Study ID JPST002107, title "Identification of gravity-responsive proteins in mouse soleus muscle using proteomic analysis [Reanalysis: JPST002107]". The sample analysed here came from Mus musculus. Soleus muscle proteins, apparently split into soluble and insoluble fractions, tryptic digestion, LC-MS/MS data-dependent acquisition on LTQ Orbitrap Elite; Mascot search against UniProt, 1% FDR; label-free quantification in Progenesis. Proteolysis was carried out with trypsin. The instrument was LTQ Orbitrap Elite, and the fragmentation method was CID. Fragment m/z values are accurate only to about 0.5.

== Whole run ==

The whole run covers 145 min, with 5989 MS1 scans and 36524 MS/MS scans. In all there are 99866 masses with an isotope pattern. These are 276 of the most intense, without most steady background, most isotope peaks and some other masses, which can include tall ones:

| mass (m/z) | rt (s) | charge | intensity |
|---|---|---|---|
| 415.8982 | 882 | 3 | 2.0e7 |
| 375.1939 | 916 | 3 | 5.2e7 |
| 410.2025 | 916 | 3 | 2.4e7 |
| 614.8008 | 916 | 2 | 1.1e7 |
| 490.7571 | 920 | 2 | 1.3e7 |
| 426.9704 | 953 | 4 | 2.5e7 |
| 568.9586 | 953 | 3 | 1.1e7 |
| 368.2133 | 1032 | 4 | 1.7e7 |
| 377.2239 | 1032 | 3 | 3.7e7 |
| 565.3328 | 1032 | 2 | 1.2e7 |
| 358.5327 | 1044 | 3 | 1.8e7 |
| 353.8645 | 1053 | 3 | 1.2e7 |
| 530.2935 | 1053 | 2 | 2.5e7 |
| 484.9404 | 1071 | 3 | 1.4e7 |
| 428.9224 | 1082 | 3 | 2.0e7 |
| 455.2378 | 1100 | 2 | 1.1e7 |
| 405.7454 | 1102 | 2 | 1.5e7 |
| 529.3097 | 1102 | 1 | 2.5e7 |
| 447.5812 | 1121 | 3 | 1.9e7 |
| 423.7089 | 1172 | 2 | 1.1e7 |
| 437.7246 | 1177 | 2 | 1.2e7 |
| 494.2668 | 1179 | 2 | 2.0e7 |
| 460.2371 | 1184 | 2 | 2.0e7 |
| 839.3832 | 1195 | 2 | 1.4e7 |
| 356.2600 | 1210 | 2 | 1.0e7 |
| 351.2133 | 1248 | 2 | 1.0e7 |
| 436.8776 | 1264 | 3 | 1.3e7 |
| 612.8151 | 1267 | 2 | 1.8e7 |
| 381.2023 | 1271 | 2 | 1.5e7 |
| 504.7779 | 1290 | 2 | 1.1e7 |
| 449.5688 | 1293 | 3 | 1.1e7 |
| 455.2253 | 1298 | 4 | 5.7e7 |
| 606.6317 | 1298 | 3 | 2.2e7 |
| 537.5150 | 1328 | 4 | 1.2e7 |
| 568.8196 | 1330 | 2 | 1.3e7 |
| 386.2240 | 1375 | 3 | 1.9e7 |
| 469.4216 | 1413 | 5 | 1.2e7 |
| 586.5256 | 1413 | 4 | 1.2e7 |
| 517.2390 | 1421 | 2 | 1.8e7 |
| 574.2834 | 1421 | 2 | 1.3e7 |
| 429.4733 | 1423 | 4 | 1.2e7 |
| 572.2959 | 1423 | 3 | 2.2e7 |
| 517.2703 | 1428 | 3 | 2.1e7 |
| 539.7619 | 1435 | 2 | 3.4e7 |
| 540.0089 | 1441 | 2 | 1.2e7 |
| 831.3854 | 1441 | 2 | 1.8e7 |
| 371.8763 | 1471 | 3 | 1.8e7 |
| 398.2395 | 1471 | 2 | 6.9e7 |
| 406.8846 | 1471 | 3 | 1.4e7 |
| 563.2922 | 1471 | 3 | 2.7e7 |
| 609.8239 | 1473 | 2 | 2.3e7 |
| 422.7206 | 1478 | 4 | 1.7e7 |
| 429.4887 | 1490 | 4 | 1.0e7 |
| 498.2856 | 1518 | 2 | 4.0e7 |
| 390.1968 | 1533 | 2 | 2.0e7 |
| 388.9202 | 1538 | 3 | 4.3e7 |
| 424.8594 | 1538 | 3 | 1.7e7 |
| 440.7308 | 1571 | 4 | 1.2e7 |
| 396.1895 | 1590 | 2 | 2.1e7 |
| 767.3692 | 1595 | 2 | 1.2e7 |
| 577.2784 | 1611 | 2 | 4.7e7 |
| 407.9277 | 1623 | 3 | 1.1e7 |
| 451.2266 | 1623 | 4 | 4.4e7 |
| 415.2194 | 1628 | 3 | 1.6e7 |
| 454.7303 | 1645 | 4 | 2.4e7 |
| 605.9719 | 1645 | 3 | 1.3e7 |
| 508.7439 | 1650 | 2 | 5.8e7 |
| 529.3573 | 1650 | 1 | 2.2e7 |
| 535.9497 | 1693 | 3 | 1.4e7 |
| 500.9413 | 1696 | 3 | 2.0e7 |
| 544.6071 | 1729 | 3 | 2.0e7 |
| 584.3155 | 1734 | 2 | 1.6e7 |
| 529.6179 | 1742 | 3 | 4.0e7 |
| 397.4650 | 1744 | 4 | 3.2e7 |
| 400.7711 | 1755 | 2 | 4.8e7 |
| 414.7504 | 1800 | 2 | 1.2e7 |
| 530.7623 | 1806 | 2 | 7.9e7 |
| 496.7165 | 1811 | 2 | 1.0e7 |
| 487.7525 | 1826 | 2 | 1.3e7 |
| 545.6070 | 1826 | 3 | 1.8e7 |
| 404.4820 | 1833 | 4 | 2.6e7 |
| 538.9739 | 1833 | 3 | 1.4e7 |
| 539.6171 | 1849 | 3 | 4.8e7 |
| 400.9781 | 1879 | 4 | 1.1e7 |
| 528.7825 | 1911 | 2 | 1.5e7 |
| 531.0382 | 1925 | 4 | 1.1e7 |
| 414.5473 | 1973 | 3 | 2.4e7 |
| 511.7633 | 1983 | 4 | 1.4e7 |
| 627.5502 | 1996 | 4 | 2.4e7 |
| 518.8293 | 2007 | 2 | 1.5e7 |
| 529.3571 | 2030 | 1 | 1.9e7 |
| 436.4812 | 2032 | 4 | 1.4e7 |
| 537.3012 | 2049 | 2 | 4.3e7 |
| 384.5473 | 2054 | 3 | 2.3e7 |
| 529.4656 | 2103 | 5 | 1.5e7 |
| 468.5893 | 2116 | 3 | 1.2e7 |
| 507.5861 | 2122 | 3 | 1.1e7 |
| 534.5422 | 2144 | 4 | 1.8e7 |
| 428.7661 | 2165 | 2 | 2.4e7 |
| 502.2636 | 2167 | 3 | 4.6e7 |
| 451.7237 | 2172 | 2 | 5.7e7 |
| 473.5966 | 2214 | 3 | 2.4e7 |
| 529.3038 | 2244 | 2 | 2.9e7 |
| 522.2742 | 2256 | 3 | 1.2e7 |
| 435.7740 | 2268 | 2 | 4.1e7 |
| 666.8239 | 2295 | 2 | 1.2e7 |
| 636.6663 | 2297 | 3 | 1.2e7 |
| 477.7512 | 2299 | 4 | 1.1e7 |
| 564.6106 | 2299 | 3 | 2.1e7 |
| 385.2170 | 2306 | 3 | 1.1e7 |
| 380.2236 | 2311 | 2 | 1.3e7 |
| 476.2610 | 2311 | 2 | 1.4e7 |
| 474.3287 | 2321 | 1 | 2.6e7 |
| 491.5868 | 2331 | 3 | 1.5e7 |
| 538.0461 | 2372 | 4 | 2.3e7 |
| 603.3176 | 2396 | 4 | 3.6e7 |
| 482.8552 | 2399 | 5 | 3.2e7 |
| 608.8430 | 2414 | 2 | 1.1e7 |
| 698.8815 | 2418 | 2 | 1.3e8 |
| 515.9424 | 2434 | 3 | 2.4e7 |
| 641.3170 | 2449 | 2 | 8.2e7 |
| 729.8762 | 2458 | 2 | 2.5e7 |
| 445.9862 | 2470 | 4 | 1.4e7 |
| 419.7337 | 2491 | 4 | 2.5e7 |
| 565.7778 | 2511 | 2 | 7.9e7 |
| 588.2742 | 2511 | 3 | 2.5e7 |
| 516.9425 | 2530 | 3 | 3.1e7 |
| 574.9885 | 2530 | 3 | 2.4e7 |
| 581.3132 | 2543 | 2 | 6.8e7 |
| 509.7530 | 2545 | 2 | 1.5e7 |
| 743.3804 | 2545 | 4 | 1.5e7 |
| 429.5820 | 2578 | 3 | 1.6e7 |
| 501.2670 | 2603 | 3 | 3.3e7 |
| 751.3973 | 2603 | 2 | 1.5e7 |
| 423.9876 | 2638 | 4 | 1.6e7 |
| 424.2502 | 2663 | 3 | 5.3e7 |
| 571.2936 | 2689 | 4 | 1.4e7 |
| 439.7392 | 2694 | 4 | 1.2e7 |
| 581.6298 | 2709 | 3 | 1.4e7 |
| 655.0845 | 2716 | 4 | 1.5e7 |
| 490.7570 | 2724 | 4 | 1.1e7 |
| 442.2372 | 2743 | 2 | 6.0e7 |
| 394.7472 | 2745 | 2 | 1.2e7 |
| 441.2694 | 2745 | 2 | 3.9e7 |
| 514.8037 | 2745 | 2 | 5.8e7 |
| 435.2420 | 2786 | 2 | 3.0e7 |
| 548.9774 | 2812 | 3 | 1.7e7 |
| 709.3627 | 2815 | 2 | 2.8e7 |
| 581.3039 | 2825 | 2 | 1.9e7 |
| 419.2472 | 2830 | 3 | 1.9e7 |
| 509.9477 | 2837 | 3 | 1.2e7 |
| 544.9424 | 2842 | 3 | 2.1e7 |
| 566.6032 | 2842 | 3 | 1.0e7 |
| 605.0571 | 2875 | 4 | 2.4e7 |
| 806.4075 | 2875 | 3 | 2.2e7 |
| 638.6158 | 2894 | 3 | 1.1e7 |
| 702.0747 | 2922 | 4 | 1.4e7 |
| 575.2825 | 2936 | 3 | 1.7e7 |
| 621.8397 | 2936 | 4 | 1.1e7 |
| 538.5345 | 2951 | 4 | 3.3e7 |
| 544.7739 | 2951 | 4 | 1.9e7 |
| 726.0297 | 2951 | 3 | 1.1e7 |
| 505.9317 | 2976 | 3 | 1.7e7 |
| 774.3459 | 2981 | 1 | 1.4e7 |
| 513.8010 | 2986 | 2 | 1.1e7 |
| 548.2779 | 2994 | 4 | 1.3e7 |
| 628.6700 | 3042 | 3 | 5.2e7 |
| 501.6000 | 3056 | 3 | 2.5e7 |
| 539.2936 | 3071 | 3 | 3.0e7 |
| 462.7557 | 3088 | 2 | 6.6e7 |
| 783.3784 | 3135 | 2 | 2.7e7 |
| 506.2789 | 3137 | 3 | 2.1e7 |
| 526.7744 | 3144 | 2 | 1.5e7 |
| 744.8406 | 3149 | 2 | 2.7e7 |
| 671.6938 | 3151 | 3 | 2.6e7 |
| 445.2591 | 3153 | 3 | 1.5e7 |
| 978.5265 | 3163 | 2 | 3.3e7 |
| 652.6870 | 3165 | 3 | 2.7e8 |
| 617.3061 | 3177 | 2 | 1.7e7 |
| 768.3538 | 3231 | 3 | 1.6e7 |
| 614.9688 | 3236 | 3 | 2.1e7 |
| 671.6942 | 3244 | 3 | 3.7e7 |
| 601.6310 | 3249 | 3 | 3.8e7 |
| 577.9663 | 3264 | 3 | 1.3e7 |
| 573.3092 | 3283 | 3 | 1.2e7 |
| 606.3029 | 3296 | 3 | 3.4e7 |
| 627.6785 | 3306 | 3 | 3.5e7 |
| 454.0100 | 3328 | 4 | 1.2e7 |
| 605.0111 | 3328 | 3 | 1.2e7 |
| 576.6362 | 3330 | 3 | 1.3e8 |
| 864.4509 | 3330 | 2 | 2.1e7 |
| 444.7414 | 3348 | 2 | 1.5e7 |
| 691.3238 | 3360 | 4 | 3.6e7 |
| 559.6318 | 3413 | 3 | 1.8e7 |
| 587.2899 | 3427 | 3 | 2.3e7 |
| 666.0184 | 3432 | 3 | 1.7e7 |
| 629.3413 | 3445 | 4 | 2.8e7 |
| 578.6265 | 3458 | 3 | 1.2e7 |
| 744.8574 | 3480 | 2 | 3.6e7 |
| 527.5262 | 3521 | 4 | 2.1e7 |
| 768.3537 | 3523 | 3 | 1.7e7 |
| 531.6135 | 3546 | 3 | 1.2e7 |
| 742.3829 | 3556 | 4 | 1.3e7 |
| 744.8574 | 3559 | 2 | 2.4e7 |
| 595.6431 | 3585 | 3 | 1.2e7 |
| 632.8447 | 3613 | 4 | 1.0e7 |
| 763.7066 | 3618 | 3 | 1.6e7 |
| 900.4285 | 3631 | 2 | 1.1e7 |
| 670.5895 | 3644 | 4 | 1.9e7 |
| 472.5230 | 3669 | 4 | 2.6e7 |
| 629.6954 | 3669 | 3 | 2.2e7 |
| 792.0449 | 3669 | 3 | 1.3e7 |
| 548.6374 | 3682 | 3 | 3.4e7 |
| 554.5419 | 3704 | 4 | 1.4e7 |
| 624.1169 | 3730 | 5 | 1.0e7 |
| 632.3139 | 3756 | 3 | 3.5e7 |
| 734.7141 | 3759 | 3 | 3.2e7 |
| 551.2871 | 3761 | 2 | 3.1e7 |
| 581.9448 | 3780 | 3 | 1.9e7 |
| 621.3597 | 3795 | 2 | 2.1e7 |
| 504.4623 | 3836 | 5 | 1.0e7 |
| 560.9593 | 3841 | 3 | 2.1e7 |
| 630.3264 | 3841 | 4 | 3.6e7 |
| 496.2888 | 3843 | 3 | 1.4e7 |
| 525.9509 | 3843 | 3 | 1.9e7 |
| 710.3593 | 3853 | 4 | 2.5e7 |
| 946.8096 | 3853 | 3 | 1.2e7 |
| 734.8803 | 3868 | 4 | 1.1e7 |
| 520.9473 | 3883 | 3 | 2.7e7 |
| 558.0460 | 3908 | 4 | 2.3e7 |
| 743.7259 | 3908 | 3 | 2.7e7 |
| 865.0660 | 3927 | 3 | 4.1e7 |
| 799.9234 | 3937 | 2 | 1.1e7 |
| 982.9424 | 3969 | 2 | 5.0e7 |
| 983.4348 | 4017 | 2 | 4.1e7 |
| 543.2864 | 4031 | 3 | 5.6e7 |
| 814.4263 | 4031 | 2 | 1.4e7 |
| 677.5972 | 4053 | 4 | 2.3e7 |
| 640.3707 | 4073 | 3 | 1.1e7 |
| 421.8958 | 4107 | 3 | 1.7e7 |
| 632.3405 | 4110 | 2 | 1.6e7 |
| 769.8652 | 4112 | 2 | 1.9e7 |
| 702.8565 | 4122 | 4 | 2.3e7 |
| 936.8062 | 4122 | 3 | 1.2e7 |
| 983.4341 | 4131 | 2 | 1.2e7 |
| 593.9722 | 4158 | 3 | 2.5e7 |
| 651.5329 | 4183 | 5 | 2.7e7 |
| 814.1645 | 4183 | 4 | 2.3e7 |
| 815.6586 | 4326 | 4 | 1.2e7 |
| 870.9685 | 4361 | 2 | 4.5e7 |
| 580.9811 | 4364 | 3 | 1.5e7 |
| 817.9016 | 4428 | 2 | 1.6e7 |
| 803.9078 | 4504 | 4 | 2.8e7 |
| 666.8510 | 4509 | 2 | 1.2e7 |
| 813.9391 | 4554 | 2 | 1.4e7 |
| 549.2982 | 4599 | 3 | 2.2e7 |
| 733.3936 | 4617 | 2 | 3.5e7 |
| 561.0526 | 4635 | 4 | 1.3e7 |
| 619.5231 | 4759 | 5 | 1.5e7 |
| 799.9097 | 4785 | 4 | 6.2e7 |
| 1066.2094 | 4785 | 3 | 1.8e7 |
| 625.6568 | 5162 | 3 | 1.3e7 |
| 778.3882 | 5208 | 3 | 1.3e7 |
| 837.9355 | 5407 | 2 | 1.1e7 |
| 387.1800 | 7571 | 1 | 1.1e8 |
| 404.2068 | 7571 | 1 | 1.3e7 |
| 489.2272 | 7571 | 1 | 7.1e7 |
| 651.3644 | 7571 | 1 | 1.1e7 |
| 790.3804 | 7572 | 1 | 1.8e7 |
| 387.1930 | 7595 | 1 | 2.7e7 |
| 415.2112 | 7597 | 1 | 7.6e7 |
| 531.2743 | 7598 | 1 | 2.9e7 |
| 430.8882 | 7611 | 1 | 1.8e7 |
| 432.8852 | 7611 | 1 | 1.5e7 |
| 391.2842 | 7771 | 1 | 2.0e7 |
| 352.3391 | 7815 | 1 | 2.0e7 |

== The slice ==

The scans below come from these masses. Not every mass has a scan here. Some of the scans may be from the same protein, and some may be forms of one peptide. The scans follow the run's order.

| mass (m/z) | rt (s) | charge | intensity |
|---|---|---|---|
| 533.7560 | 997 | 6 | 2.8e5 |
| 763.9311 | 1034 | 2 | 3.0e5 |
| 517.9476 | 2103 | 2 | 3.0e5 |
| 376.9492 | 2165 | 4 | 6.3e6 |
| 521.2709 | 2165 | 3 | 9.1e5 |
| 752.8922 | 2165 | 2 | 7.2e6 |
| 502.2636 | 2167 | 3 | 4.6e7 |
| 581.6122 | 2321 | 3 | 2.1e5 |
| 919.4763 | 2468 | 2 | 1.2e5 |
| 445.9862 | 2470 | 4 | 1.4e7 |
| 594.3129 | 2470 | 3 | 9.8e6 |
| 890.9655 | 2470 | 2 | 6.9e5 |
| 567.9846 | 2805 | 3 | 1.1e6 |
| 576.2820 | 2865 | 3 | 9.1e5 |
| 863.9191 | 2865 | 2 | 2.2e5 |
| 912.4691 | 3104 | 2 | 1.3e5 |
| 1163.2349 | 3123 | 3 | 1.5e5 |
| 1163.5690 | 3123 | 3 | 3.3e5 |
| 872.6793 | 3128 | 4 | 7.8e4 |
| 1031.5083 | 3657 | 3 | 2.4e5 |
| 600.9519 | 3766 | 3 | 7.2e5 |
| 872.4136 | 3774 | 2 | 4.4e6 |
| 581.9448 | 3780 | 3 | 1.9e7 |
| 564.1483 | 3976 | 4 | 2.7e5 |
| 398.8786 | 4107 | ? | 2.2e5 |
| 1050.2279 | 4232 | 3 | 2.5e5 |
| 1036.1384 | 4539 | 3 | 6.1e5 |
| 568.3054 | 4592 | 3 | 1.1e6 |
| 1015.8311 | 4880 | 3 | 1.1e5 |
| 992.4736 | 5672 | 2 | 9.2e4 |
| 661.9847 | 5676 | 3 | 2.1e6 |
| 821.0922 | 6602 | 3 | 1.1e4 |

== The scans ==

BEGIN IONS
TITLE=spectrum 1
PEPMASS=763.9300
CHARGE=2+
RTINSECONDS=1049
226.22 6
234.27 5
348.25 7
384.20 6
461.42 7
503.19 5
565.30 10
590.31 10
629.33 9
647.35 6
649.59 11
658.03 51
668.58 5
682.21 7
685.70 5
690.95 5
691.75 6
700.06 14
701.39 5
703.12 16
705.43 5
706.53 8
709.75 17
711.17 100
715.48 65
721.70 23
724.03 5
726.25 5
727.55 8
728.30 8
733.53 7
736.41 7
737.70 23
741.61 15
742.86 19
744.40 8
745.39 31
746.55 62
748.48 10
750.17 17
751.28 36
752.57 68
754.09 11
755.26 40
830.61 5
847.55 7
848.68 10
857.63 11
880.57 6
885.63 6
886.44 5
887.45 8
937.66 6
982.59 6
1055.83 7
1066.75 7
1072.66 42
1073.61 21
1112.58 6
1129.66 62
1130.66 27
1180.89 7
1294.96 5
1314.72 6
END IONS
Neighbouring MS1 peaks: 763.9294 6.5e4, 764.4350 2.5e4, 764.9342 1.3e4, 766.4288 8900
Potential peptides:
1. VLGKPKQE[+57.0215]ELNSK (outside chance)
2. VLGKPK[+57.0215]QEELNSK (outside chance)
3. VLGKPKQEE[+57.0215]LNSK (outside chance)
These differ only in where the modification sits.
Marked peaks (best match):
- y2, 234.27
- y3, 348.25
- y4, 461.42
- y5, 590.31
- y9, 1129.66
- y9^2, 565.30
- y10^2, 629.33
- y11, 1314.72
- y11^2, 658.03
- b7, 751.28
- b8, 937.66
- b9, 1066.75
- y7-NH3, 887.45
- y9-NH3, 1112.58
- b7-H2O, 733.53
- p-H2O^2, 755.26
- y9 M+1, 1130.66

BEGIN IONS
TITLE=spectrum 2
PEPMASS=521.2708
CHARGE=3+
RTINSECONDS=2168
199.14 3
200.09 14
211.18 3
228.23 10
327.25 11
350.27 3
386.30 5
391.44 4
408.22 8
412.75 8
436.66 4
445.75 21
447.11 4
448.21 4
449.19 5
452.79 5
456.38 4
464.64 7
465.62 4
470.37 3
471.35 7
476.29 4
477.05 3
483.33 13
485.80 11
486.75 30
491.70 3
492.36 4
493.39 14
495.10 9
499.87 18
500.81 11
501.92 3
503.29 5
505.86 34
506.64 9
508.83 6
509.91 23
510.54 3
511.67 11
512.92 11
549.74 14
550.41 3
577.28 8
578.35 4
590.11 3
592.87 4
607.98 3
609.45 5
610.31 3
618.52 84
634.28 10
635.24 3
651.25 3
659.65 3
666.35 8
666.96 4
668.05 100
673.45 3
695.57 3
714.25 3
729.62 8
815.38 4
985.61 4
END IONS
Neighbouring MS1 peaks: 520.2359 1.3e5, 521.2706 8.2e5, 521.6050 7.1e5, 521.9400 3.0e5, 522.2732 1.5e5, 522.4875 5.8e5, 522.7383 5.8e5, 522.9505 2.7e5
Potential peptides: not identified

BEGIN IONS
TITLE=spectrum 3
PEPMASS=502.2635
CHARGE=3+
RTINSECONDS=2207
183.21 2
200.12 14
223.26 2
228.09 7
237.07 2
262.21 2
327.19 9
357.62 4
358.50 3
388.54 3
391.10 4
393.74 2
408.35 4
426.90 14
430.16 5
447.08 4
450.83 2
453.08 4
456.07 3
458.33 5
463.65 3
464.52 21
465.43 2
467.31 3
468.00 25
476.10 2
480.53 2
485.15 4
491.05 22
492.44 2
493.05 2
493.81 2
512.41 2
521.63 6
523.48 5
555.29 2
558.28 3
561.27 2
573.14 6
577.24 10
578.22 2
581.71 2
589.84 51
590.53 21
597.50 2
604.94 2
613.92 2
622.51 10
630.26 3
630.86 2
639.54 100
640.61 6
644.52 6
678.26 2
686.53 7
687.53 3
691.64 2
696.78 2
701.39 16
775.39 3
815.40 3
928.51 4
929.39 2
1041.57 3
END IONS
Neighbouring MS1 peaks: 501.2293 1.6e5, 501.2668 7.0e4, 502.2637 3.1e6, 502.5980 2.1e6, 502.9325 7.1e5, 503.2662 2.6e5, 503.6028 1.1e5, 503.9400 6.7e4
Potential peptides:
1. NLVHIITHGEEKD (secure)
Marked peaks:
- y3, 391.10
- y5, 577.24
- y6^2, 357.62
- y7, 815.40
- y7^2, 408.35
- y9, 1041.57
- y10^2, 589.84
- y11^2, 639.54
- y11^3, 426.90
- b2, 228.09
- b3, 327.19
- b11^2, 622.51
- b12^2, 686.53
- a2, 200.12
- y5 M+1, 578.22

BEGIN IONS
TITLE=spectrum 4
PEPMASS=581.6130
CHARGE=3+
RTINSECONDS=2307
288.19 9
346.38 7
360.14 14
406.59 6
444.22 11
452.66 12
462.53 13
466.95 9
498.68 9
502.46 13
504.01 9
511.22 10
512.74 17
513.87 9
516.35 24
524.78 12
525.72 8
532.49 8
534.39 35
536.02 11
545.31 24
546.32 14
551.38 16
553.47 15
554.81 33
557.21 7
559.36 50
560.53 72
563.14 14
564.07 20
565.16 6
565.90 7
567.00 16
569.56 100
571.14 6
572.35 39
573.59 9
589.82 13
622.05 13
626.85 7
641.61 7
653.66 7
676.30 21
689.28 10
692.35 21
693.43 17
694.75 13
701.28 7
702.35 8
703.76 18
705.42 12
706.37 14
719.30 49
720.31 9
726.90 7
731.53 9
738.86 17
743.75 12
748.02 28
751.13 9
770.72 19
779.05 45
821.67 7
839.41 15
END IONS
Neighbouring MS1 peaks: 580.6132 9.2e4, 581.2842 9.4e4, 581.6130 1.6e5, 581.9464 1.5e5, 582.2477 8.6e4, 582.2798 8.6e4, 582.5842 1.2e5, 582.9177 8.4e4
Potential peptides:
1. GEM[+15.9949]KITYGQC[+57.0215]GDVLR (secure)
Marked peaks:
- y2, 288.19
- y4, 502.46
- y5, 559.36
- y6, 719.30
- y8^2, 452.66
- y9^2, 534.39
- y11^2, 641.61
- y12^2, 705.42
- y13^2, 779.05
- b6, 676.30
- b7, 839.41
- b9^2, 512.74
- y6-H2O, 701.28
- y6-NH3, 702.35
- y6 M+1, 720.31

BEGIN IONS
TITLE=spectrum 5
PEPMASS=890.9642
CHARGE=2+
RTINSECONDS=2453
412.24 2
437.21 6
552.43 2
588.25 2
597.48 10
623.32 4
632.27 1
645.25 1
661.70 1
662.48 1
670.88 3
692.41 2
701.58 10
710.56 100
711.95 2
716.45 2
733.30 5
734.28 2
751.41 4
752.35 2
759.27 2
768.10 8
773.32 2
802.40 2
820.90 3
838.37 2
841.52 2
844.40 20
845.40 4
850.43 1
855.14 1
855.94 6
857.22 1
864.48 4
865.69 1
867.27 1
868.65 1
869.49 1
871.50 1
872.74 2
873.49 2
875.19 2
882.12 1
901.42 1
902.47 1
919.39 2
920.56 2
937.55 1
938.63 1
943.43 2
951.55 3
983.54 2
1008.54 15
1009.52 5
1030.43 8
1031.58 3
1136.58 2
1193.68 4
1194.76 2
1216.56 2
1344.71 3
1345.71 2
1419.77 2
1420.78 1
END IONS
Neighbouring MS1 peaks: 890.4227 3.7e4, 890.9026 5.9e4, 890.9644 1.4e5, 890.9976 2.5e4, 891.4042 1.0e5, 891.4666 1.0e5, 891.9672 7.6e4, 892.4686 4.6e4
Potential peptides:
1. VFDPEGKGSLKADYVR (secure)
Marked peaks:
- y3, 437.21
- y5, 623.32
- y6, 751.41
- y7, 864.48
- y8, 951.55
- y9, 1008.54
- y11, 1193.68
- y11^2, 597.48
- y13^2, 710.56
- y14^2, 768.10
- y15^2, 841.52
- b10, 1030.43
- b13, 1344.71
- y6-H2O, 733.30
- y13-H2O^2, 701.58
- y6-H2O M+1, 734.28
- y6 M+1, 752.35
- y9 M+1, 1009.52
- b10 M+1, 1031.58
- y11 M+1, 1194.76
- b13 M+1, 1345.71

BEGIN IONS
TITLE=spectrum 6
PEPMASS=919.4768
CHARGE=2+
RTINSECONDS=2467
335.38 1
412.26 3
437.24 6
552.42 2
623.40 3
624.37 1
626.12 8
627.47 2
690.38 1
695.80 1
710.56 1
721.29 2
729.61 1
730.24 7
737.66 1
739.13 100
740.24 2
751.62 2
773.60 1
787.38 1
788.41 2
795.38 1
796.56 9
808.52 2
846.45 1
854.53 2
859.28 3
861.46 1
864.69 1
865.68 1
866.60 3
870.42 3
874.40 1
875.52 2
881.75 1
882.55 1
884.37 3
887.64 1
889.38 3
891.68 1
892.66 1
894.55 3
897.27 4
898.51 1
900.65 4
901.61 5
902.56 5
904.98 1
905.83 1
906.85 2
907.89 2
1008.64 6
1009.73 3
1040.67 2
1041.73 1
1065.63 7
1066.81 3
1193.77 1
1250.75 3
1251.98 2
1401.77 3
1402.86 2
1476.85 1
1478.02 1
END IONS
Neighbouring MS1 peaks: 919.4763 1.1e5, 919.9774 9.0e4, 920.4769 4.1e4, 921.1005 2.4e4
Against scan 5, the neutral mass is about 57.03 Da heavier. Recurring here: that scan's y3 and y5. Shifted by that mass: scan 5's b13 to 1401.77, y6 to 808.52, y8 to 1008.64, y9 to 1065.63, y11 to 1250.75.
Potential peptides:
1. VFDPEGKGSLK[+57.0215]ADYVR (uncertain)
2. VFDPEGK[+57.0215]GSLKADYVR (outside chance)
These differ only in where the modification sits.
Marked peaks (best match):
- y3, 437.24
- y5, 623.40
- y6, 808.52
- y8, 1008.64
- y9, 1065.63
- y11, 1250.75
- y11^2, 626.12
- y13^2, 739.13
- y14^2, 796.56
- b13, 1401.77
- y5 M+1, 624.37
- y8 M+1, 1009.73
- y9 M+1, 1066.81
- b13 M+1, 1402.86

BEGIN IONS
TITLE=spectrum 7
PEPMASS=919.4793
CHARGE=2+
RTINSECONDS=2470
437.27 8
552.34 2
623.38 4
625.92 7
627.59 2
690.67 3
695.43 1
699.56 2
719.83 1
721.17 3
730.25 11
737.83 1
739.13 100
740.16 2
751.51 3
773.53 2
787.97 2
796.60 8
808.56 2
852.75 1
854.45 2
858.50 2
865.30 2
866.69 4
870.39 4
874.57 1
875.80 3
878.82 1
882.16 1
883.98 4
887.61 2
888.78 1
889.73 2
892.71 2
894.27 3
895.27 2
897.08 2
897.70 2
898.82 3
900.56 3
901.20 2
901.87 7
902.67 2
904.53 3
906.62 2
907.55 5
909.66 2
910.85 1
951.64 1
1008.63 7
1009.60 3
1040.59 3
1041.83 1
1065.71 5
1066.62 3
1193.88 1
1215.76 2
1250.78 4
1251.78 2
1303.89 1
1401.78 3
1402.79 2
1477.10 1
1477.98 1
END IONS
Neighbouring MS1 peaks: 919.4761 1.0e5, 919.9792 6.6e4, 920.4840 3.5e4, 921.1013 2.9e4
Compared with scan 5, this peptide measures about 57.03 Da heavier. Recurring here: scan 5's y3 and y5. Shifted by that mass, divided by the ion's charge: scan 5's b13 to 1401.78, y8 to 1008.63, y9 to 1065.71, y11 to 1250.78, y11^2 to 625.92.
Potential peptides:
1. VFDPEGKGSLK[+57.0215]ADYVR (uncertain)
2. VFDPEGK[+57.0215]GSLKADYVR (outside chance)
These differ only in where the modification sits.
Marked peaks (best match):
- y3, 437.27
- y4, 552.34
- y5, 623.38
- y8, 1008.63
- y9, 1065.71
- y11, 1250.78
- y11^2, 625.92
- y12^2, 690.67
- y13^2, 739.13
- y14^2, 796.60
- b13, 1401.78
- y7-NH3, 904.53
- y13-H2O^2, 730.25
- b9-NH3, 900.56
- y8 M+1, 1009.60
- y9 M+1, 1066.62
- y11 M+1, 1251.78
- b13 M+1, 1402.79

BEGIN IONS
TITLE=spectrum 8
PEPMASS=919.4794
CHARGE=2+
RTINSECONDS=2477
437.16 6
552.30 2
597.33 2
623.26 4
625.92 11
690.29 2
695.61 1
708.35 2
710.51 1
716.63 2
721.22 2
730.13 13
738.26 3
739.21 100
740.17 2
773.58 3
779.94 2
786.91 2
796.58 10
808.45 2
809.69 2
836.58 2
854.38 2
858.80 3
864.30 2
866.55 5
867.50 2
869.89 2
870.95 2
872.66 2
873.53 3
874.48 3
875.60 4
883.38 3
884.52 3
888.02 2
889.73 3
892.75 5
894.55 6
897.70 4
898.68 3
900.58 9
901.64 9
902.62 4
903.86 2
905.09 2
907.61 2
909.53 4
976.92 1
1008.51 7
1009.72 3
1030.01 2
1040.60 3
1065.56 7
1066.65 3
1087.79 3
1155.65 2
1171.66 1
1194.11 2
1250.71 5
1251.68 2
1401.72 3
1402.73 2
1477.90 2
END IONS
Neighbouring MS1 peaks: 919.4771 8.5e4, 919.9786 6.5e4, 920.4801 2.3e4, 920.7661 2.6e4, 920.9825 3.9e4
Relative to scan 5, the neutral mass is about 57.03 Da heavier. Recurring here: that scan's y3 and y5. Moved by the same mass: scan 5's b13 to 1401.72, y6 to 808.45, y8 to 1008.51, y9 to 1065.56, y11 to 1250.71.
Potential peptides:
1. VFDPEGKGSLK[+57.0215]ADYVR (favoured)
Marked peaks:
- y3, 437.16
- y4, 552.30
- y5, 623.26
- y6, 808.45
- y8, 1008.51
- y9, 1065.56
- y11, 1250.71
- y11^2, 625.92
- y13^2, 739.21
- y14^2, 796.58
- b13, 1401.72
- y13-H2O^2, 730.13
- b9-NH3, 900.58
- y9 M+1, 1066.65
- y11 M+1, 1251.68
- b13 M+1, 1402.73

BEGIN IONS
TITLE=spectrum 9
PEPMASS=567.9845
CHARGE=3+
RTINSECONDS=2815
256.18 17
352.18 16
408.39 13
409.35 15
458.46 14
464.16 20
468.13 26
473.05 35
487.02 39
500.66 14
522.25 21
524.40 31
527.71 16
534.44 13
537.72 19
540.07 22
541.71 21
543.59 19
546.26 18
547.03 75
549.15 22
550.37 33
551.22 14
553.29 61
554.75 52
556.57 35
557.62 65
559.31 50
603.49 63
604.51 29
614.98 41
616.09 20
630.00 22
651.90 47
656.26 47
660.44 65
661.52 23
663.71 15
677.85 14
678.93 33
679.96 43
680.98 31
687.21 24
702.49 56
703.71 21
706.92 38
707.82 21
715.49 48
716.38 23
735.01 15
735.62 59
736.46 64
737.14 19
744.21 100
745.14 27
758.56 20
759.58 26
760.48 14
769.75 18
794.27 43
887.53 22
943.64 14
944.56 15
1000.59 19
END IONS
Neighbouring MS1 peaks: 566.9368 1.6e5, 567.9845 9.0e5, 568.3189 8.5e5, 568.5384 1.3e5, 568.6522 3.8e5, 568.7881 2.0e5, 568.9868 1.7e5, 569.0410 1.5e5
Potential peptides:
1. SK[+57.0215]QLEDELVSLQKK (outside chance)
2. SKQLED[+57.0215]ELVSLQKK (outside chance)
3. [+57.0215]-SKQLEDELVSLQKK (outside chance)
4. SKQLE[+57.0215]DELVSLQKK (outside chance)
These differ only in where the modification sits.
Marked peaks (best match):
- y5, 603.49
- y6, 702.49
- y7^2, 408.39
- y8, 944.56
- y8^2, 473.05
- y12^2, 715.49
- b6, 758.56
- b7, 887.53
- b8, 1000.59
- b8^2, 500.66
- b9^2, 550.37
- b2-NH3, 256.18
- y5 M+1, 604.51

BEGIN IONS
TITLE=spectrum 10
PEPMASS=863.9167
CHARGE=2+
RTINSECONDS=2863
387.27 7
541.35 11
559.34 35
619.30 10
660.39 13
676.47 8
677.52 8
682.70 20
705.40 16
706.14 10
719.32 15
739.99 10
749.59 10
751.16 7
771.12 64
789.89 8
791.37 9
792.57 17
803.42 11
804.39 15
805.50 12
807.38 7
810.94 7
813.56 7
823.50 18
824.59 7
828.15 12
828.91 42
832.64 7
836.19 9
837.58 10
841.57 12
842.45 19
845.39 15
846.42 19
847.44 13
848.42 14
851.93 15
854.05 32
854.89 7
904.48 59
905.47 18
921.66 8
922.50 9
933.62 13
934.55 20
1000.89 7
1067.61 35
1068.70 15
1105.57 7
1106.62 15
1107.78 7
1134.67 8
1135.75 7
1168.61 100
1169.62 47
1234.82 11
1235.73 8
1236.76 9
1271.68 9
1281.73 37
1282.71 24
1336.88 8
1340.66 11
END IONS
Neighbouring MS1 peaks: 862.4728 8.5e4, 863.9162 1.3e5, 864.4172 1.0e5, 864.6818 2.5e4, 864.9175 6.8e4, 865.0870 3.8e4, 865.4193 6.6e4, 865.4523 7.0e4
Relative to scan 4, the neutral mass is about 16.00 Da lighter. Recurring here: that scan's y6 and y12^2. Moved by the same mass, divided by the ion's charge: that scan's b6 to 660.39, b7 to 823.50, y13^2 to 771.12.
Potential peptides:
1. GEMKITYGQC[+57.0215]GDVLR (secure)
Marked peaks:
- y3, 387.27
- y6, 719.32
- y7, 847.44
- y8, 904.48
- y9, 1067.61
- y10, 1168.61
- y11, 1281.73
- y12^2, 705.40
- y13^2, 771.12
- b6, 660.39
- b7, 823.50
- b12, 1340.66
- b5-H2O or y5-H2O, 541.35
- y5 or b5, 559.34
- b7 M+1, 824.59
- y8 M+1, 905.47
- y9 M+1, 1068.70
- y10 M+1, 1169.62
- y11 M+1, 1282.71

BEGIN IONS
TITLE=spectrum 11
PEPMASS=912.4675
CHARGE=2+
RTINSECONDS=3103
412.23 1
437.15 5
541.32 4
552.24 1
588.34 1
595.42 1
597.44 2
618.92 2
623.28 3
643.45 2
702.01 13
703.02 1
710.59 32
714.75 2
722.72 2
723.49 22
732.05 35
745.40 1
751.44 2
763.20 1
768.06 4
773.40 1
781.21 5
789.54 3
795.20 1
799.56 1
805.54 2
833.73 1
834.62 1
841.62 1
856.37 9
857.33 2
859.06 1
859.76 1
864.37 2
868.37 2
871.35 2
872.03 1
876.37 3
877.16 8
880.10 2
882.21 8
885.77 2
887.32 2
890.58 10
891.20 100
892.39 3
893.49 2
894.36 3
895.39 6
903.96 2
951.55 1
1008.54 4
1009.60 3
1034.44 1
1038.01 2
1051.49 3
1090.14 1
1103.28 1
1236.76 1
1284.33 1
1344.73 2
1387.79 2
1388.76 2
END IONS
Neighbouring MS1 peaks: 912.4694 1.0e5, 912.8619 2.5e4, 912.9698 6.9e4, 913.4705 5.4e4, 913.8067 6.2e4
Relative to scan 5, the neutral mass is about 43.01 Da heavier. The peaks in common include scan 5's y3, y5 and y9. Shifted by that mass, divided by the ion's charge: that scan's y11^2 to 618.92, y13^2 to 732.05, y14^2 to 789.54.
Potential peptides:
1. VFDPEGK[+43.0058]GSLKADYVR (uncertain)
2. [+43.0058]-VFDPEGKGSLKADYVR (outside chance)
These differ only in where the modification sits.
Marked peaks (best match):
- y3, 437.15
- y5, 623.28
- y9, 1008.54
- y11^2, 618.92
- y13^2, 732.05
- y14^2, 789.54
- b8-NH3, 856.37
- b8-NH3 M+1, 857.33
- y9 M+1, 1009.60

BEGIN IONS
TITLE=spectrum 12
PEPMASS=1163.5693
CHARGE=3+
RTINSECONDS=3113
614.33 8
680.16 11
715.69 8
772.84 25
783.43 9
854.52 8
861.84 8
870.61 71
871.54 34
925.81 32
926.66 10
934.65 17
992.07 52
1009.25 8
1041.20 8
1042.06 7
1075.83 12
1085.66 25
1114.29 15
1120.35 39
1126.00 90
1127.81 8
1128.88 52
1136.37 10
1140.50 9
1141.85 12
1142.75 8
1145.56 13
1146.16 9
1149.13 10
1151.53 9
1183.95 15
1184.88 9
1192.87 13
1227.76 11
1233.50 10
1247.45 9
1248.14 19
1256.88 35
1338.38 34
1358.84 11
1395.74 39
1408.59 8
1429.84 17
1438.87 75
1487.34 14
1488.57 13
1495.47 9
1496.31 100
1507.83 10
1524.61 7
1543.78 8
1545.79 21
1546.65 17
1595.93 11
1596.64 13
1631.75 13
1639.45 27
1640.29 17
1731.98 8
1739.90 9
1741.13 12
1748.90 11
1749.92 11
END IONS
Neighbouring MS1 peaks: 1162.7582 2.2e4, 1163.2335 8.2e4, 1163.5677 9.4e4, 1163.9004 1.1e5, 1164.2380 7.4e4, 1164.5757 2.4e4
Potential peptides:
1. IPSTVDSNYQQSSVN[+0.9840]QPVNAMSSQAANARPTPK (uncertain)
2. IPSTVDSNYQQSSVNQPVN[+0.9840]AMSSQAANARPTPK (outside chance)
3. IPSTVDSNYQQSSVNQ[+0.9840]PVNAMSSQAANARPTPK (outside chance)
These differ only in where the modification sits.
Marked peaks (best match):
- y7, 783.43
- y8, 854.52
- y11, 1140.50
- y12, 1227.76
- y12^2, 614.33
- y13, 1358.84
- y15, 1543.78
- y17, 1739.90
- y17^2, 870.61
- y18^2, 934.65
- y19^2, 992.07
- y22^2, 1128.88
- y23^2, 1192.87
- y24^2, 1256.88
- y25^2, 1338.38
- y27^2, 1438.87
- y28^2, 1496.31
- y29^2, 1545.79
- y30^2, 1596.64
- y32^3, 1126.00
- b11, 1233.50
- b29^2, 1524.61
- y28-H2O^2, 1487.34
- y9 or y18-H2O^2, 925.81
- y14 or y27-H2O^2, 1429.84

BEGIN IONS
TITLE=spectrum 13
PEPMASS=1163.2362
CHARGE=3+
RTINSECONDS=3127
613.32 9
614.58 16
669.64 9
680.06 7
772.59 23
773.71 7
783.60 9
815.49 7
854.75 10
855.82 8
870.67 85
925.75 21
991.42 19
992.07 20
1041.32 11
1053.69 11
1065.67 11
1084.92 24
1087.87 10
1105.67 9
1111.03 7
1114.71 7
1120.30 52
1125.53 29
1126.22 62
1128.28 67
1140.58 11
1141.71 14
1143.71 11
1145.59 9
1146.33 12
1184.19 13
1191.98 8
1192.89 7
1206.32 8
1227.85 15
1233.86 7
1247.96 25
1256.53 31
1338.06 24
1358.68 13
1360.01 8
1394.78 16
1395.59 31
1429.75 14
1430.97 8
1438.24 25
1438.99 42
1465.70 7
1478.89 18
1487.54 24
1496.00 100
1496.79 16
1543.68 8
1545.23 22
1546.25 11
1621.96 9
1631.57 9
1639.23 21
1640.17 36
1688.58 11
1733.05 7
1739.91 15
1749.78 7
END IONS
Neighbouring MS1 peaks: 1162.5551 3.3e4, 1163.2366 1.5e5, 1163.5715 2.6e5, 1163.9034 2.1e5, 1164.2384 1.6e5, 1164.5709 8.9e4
Potential peptides:
1. IPSTVDSNYQQSSVNQPVNAMSSQAANARPTPK (secure)
Marked peaks:
- y6, 669.64
- y7, 783.60
- y10, 1053.69
- y11, 1140.58
- y12, 1227.85
- y12^2, 614.58
- y13, 1358.68
- y13^2, 680.06
- y14, 1429.75
- y15, 1543.68
- y15^2, 772.59
- y17, 1739.91
- y17^2, 870.67
- y19^2, 991.42
- y20^2, 1041.32
- y21^2, 1084.92
- y22^2, 1128.28
- y23^2, 1191.98
- y24^2, 1256.53
- y25^2, 1338.06
- y26^2, 1394.78
- y27^2, 1438.24
- y28^2, 1496.00
- y29^2, 1545.23
- y31^2, 1639.23
- b6, 613.32
- b10, 1105.67
- b20^2, 1065.67
- y9 or y18-H2O^2, 925.75

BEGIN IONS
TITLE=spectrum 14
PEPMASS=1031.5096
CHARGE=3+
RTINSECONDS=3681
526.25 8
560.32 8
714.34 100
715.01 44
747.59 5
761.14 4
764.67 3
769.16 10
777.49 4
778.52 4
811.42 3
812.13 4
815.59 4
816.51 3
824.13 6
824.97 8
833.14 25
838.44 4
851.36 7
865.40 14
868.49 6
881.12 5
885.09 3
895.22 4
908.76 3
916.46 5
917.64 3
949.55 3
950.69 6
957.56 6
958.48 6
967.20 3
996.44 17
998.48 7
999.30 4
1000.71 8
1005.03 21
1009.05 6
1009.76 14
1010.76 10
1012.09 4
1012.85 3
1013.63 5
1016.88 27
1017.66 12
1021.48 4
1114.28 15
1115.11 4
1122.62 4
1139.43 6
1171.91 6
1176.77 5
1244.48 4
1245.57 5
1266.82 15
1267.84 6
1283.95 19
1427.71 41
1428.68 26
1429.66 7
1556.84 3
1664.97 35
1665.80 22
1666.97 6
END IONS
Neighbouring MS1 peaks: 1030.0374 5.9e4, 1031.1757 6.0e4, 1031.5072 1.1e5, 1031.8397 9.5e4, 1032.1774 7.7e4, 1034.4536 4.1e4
Potential peptides:
1. HFIQPQNPC[+57.0215]GSRLQ[+0.9840]PPGPEVSGFPSQTK as its M+1 isotope (probable)
Marked peaks:
- y5, 560.32
- y8, 851.36
- y14, 1427.71
- y14^2, 714.34
- y15, 1556.84
- y21^2, 1114.28
- y24^2, 1283.95
- b4, 526.25
- b7, 865.40
- b9, 1122.62
- b14, 1664.97
- b14^2, 833.14
- b17^2, 958.48
- b23^2, 1266.82
- y14 M+1, 1428.68
- b14 M+1, 1665.80

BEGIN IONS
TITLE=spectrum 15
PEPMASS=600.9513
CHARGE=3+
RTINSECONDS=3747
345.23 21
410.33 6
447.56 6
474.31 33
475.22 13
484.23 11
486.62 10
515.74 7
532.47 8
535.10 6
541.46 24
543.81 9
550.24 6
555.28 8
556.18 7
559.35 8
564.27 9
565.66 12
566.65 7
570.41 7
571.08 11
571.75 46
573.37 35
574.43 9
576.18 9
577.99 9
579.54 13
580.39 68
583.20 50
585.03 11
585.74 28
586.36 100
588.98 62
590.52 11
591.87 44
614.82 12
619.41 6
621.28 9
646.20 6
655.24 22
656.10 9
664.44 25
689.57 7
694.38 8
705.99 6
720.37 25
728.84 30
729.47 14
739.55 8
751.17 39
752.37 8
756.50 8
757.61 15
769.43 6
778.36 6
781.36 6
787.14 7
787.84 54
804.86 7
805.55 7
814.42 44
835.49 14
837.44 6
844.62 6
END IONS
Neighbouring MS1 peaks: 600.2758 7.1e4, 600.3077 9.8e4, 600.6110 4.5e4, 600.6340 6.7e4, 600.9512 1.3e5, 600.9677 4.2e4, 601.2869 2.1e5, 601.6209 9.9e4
Potential peptides:
1. [+57.0215]-NKDTGTYEDFVEGLR (uncertain)
2. NK[+57.0215]DTGTYEDFVEGLR (outside chance)
3. NKD[+57.0215]TGTYEDFVEGLR (outside chance)
These differ only in where the modification sits.
Marked peaks (best match):
- y3, 345.23
- y4, 474.31
- y5, 573.37
- y6, 720.37
- y7, 835.49
- y9^2, 564.27
- y13^2, 751.17
- b7, 837.44
- b9^2, 541.46
- b11^2, 664.44
- b12^2, 728.84
- b13^2, 757.61
- b10^2 or y10^2, 614.82
- y4 M+1, 475.22
- y5 M+1, 574.43

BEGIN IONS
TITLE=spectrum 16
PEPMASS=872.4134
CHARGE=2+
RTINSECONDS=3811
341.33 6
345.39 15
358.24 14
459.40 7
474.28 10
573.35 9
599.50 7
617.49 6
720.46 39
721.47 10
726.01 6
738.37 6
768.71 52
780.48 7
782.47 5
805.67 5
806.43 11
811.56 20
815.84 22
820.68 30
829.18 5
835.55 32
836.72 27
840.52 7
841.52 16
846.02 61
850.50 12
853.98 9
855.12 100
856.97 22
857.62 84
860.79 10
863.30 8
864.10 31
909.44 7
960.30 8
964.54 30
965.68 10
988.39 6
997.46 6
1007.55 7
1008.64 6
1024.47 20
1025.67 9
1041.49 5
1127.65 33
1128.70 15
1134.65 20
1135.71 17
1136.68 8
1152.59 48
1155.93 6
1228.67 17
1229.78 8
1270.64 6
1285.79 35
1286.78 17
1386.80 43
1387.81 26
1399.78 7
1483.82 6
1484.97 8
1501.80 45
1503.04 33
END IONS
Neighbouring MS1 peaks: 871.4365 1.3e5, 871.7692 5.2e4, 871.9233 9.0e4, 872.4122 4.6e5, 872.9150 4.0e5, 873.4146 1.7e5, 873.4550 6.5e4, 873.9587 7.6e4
Potential peptides:
1. NKDTGTYEDFVEGLR (secure)
Marked peaks:
- y3, 345.39
- y4, 474.28
- y5, 573.35
- y6, 720.46
- y7, 835.55
- y8, 964.54
- y9, 1127.65
- y10, 1228.67
- y11, 1285.79
- y12, 1386.80
- y13, 1501.80
- y14^2, 815.84
- b3, 358.24
- b4, 459.40
- b6, 617.49
- b7, 780.48
- b8, 909.44
- b9, 1024.47
- b11, 1270.64
- b12, 1399.78
- y13-H2O, 1483.82
- b3-NH3, 341.33
- b6-H2O, 599.50
- b9-NH3, 1007.55
- y6 M+1, 721.47
- y8 M+1, 965.68
- b9 M+1, 1025.67
- y9 M+1, 1128.70
- y10 M+1, 1229.78
- y11 M+1, 1286.78
- y12 M+1, 1387.81

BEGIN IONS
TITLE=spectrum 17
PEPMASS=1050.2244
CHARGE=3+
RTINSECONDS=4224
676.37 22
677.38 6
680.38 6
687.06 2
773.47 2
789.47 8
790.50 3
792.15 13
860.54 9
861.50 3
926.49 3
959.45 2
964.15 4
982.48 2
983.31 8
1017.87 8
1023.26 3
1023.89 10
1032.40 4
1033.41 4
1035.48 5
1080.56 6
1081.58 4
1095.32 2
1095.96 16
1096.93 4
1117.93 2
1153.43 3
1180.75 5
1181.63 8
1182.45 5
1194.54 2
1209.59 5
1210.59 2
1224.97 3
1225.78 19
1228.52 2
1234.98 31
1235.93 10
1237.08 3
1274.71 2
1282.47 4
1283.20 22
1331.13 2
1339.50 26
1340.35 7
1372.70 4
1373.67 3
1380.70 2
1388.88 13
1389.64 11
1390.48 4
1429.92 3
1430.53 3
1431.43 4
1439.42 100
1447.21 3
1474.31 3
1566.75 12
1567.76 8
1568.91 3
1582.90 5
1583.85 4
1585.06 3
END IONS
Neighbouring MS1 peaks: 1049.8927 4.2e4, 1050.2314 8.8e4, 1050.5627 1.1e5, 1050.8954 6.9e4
Potential peptides:
1. STTLRVDQSILTGESVSVIKHTDPVPDPR as its M+1 isotope (uncertain)
2. STTLRVDQ[+0.9840]SILTGESVSVIKHTDPVPDPR (uncertain)
Either deamidation, or the instrument picked a heavier isotope.
Marked peaks (best match):
- y6, 680.38
- y9, 1033.41
- y11, 1274.71
- y19^2, 1023.89
- y20^2, 1080.56
- b7, 773.47
- b13, 1372.70
- b23^2, 1234.98
- b24^2, 1283.20
- b23-H2O^2, 1225.78

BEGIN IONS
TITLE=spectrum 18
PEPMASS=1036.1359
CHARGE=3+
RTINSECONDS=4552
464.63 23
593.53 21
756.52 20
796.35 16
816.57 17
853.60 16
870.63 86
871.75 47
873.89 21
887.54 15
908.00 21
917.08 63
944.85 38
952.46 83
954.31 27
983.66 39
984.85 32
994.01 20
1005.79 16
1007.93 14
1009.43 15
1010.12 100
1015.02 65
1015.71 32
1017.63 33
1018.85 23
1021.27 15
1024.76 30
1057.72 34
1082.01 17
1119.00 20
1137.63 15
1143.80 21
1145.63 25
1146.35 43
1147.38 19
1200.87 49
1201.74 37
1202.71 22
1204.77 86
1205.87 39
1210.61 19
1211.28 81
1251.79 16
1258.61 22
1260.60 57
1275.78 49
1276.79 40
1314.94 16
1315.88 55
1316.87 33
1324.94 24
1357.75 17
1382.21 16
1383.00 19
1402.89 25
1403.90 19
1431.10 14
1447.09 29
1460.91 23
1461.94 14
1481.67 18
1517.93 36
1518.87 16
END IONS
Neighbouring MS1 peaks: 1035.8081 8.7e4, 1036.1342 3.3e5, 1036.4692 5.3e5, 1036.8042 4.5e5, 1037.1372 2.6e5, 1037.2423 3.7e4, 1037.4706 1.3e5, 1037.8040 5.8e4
Potential peptides:
1. LTEDEVEKLM[+15.9949]AGQEDSN[+0.9840]GC[+57.0215]INYEAFVK (probable)
Marked peaks:
- y5, 593.53
- y6, 756.52
- y7, 870.63
- y8, 983.66
- y9, 1143.80
- y10, 1200.87
- y11, 1315.88
- y12, 1402.89
- y13, 1517.93
- y19^2, 1082.01
- y20^2, 1146.35
- y21^2, 1210.61
- y23^2, 1324.94
- y24^2, 1382.21
- y25^2, 1447.09
- b7, 816.57
- b9, 1057.72
- b10, 1204.77
- b11, 1275.78
- b13, 1460.91
- b17^2, 954.31
- b24^2, 1357.75
- y7 M+1, 871.75
- y10 M+1, 1201.74
- b10 M+1, 1205.87
- b11 M+1, 1276.79
- y11 M+1, 1316.87
- y12 M+1, 1403.90
- b13 M+1, 1461.94
- y13 M+1, 1518.87

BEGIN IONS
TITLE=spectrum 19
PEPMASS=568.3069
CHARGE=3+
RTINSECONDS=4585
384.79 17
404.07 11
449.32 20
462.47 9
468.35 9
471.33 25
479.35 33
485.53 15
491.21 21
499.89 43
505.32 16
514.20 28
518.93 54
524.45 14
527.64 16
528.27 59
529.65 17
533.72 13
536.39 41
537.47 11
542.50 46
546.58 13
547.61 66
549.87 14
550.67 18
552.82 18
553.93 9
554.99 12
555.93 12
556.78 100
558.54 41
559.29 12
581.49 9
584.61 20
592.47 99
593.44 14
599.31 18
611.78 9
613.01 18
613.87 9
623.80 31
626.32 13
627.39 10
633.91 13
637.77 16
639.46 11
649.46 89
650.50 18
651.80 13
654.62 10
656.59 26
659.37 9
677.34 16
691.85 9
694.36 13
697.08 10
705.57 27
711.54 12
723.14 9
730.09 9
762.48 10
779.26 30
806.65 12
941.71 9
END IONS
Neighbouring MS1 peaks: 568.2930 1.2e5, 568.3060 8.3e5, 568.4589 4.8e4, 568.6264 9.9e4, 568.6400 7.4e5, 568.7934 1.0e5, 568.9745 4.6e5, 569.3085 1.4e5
Potential peptides: not identified

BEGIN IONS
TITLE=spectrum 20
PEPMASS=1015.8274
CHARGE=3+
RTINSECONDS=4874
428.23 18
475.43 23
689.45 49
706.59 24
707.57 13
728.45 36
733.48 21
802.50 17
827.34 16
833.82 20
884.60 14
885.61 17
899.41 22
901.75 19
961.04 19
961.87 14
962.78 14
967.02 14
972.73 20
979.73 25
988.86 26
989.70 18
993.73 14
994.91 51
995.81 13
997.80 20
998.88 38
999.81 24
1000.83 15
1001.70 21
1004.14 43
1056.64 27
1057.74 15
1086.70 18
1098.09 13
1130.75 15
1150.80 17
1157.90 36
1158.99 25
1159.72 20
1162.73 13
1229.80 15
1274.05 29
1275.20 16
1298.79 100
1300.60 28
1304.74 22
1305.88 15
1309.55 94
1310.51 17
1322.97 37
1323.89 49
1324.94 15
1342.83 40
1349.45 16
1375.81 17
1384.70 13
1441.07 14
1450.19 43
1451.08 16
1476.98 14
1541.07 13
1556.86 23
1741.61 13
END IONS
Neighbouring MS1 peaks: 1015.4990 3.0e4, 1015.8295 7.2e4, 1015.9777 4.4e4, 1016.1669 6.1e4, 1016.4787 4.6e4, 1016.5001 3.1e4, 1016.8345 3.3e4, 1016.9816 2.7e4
Potential peptides:
1. SKIVEYLQ[+0.9840]SYDEITAM[+15.9949]TGDGVNDAPALK (favoured)
2. SKIVEYLQSYDEITAM[+15.9949]TGDGVNDAPALK as its M+1 isotope (outside chance)
Marked peaks (best match):
- y7, 728.45
- y9, 884.60
- y11, 1056.64
- y13, 1304.74
- y14, 1375.81
- y19^2, 998.88
- b21^2, 1159.72
- b23^2, 1274.05
- b27^2, 1450.19
- y21-H2O^2, 1098.09
- b21-H2O^2, 1150.80
- b25-H2O^2, 1349.45
- b26-H2O^2, 1384.70
- y24^2 or b24^2, 1309.55
- y11 M+1, 1057.74
- y13 M+1, 1305.88

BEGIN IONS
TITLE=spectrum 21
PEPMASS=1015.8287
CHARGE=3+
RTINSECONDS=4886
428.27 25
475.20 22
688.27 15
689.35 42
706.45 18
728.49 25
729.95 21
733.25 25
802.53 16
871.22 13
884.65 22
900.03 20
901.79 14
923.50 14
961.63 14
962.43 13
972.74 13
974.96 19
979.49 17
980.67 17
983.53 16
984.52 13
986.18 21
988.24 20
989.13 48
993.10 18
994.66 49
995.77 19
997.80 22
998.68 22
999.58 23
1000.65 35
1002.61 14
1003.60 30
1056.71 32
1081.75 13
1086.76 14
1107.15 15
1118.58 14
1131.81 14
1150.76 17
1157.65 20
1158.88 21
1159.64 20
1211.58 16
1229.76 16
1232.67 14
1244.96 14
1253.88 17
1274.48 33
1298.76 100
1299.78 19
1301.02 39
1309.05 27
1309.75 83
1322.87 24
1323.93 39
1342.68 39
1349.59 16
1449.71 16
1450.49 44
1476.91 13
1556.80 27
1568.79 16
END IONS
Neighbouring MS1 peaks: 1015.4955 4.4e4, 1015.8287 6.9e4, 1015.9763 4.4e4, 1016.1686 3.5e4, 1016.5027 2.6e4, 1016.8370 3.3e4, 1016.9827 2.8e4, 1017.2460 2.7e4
Potential peptides:
1. SKIVEYLQSYDEITAM[+15.9949]TGDGVNDAPALK as its M+1 isotope (favoured)
2. SKIVEYLQ[+0.9840]SYDEITAM[+15.9949]TGDGVNDAPALK (outside chance)
Either deamidation, or the instrument picked a heavier isotope.
Marked peaks (best match):
- y7, 728.49
- y9, 884.65
- y10, 999.58
- y11, 1056.71
- y12, 1157.65
- y14^2, 688.27
- y15, 1476.91
- y23^2, 1244.96
- b8, 961.63
- b10, 1211.58
- b13, 1568.79
- b15^2, 871.22
- b27^2, 1449.71
- b17-H2O^2, 986.18
- a11, 1298.76
- y4 or b4, 428.27
- y24^2 or b24^2, 1309.05

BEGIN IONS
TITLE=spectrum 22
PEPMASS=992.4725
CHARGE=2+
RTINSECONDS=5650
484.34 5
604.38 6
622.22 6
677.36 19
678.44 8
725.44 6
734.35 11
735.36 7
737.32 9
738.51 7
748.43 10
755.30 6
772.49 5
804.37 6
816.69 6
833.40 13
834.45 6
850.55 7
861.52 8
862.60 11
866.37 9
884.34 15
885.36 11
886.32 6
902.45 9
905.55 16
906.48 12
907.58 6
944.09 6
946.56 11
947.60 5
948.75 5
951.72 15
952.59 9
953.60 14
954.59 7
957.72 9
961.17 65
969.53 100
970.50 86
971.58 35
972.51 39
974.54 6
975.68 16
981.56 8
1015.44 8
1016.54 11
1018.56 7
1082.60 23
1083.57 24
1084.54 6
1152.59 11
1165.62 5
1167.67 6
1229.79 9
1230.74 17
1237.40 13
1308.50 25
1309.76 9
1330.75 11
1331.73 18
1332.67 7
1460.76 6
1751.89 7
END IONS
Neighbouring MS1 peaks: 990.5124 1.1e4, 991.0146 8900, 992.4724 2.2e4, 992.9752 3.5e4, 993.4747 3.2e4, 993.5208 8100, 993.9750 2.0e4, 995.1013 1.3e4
Potential peptides:
1. MMDFETFLPM[+15.9949]LQHISK (secure)
Marked peaks:
- y4, 484.34
- y6, 725.44
- y8, 969.53
- y9, 1082.60
- y10, 1229.79
- y11, 1330.75
- y14^2, 861.52
- b6, 755.30
- b7, 902.45
- b8, 1015.44
- b6-H2O, 737.32
- b7-H2O, 884.34

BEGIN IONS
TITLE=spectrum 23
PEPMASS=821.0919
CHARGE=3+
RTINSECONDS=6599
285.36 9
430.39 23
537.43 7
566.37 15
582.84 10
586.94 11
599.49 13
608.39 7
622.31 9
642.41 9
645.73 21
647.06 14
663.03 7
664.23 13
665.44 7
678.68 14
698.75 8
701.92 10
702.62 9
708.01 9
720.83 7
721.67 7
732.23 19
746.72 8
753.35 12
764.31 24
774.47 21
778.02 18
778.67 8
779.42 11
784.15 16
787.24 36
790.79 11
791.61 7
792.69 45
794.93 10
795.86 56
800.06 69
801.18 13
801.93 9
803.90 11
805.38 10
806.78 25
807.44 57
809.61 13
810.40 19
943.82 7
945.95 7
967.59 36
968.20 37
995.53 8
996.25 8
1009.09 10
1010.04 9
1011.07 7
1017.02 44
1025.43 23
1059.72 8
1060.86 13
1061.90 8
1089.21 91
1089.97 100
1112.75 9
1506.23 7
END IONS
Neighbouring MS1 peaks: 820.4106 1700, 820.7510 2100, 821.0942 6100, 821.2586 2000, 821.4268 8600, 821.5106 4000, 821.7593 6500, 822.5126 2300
Potential peptides:
1. LK[+43.0058]GADPEETILNAFKVFDPEGK (outside chance)
2. [+43.0058]-LKGADPEETILNAFKVFDPEGK (outside chance)
These differ only in where the modification sits.
Marked peaks (best match):
- y4, 430.39
- y17^2, 967.59
- y17^3, 645.73
- y18^2, 1025.43
- y19^2, 1060.86
- y20^2, 1089.21
- b2, 285.36
- b12^2, 663.03
- b13^2, 698.75
- b18^2, 1017.02
- b6-NH3, 608.39

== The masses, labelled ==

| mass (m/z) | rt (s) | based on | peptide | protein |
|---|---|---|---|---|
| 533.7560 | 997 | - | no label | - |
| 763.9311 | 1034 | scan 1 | VLGKPKQE[+57.0215]ELNSK (only a guess) | Myl3, if the peptide is right |
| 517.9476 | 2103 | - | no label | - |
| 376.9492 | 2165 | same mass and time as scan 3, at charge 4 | NLVHIITHGEEKD | Myl2 |
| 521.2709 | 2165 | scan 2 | no label | - |
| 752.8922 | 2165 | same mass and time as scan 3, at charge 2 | NLVHIITHGEEKD | Myl2 |
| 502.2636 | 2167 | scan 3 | NLVHIITHGEEKD | Myl2 |
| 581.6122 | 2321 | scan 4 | GEM[+15.9949]KITYGQC[+57.0215]GDVLR | Myl3 (or a close relative) |
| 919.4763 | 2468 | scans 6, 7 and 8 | VFDPEGKGSLK[+57.0215]ADYVR (uncertain) | Myl2, if the peptide is right |
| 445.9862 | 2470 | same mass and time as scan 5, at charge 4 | VFDPEGKGSLKADYVR | Myl2 |
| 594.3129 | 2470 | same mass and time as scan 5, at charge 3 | VFDPEGKGSLKADYVR | Myl2 |
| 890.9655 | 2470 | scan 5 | VFDPEGKGSLKADYVR | Myl2 |
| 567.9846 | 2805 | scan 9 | SK[+57.0215]QLEDELVSLQKK (only a guess) | Tpm1, if the peptide is right |
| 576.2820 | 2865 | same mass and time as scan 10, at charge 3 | GEMKITYGQC[+57.0215]GDVLR | Myl3 (or a close relative) |
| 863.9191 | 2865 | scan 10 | GEMKITYGQC[+57.0215]GDVLR | Myl3 (or a close relative) |
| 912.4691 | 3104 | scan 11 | VFDPEGK[+43.0058]GSLKADYVR (uncertain) | Myl2, if the peptide is right |
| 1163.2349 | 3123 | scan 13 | IPSTVDSNYQQSSVNQPVNAMSSQAANARPTPK | Myot |
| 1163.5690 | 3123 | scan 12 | IPSTVDSNYQQSSVN[+0.9840]QPVNAMSSQAANARPTPK (site uncertain) | Myot |
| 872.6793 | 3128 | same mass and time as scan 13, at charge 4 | IPSTVDSNYQQSSVNQPVNAMSSQAANARPTPK | Myot |
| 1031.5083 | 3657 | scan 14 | HFIQPQNPC[+57.0215]GSRLQ[+0.9840]PPGPEVSGFPSQTK as its M+1 isotope | Myot |
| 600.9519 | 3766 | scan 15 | [+57.0215]-NKDTGTYEDFVEGLR (only a guess) | Myl3, if the peptide is right |
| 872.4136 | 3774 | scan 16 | NKDTGTYEDFVEGLR | Myl3 |
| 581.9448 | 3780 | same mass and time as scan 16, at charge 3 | NKDTGTYEDFVEGLR | Myl3 |
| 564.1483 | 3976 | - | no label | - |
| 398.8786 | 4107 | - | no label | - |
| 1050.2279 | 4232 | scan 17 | STTLRVDQSILTGESVSVIKHTDPVPDPR as its M+1 isotope (uncertain) | Atp2a1 (or a close relative) |
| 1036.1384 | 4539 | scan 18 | LTEDEVEKLM[+15.9949]AGQEDSN[+0.9840]GC[+57.0215]INYEAFVK | Myl3 |
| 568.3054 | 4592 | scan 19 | no label | - |
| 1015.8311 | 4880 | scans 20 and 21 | SKIVEYLQSYDEITAM[+15.9949]TGDGVNDAPALK as its M+1 isotope (uncertain) | Atp2a1 |
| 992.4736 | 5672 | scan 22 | MMDFETFLPM[+15.9949]LQHISK | Myl3 |
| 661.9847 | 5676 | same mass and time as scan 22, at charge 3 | MMDFETFLPM[+15.9949]LQHISK | Myl3 |
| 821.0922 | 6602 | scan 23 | LK[+43.0058]GADPEETILNAFKVFDPEGK (only a guess) | Myl2, if the peptide is right |

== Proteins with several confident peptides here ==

- Scans 3 and 5: 2 peptides of Myosin regulatory light chain 2, ventricular/cardiac muscle isoform (Myl2, P51667). These scans cover residues 105-120 and 154-166 of its 166 residues. Scans 6, 7, 8, 11 and 23 may belong here too.
- Scans 4, 10, 16, 18 and 22: 4 peptides of Myosin light chain 3 (Myl3, P09542). These scans cover residues 76-90, 117-147 and 173-199 of its 204 residues. 1 of the peptides could also come from a close relative. Scans 1 and 15 may belong here too.
- Scans 12, 13 and 14: 2 peptides of Myotilin (Myot, Q9JIF9). These scans cover residues 9-36 and 111-143 of its 496 residues.
- Scans 17 and 21: 2 peptides of Sarcoplasmic/endoplasmic reticulum calcium ATPase 1 (Atp2a1, Q8R429). These scans cover residues 170-198 and 685-712 of its 994 residues. 1 of the peptides could also come from a close relative. Scan 20 may belong here too.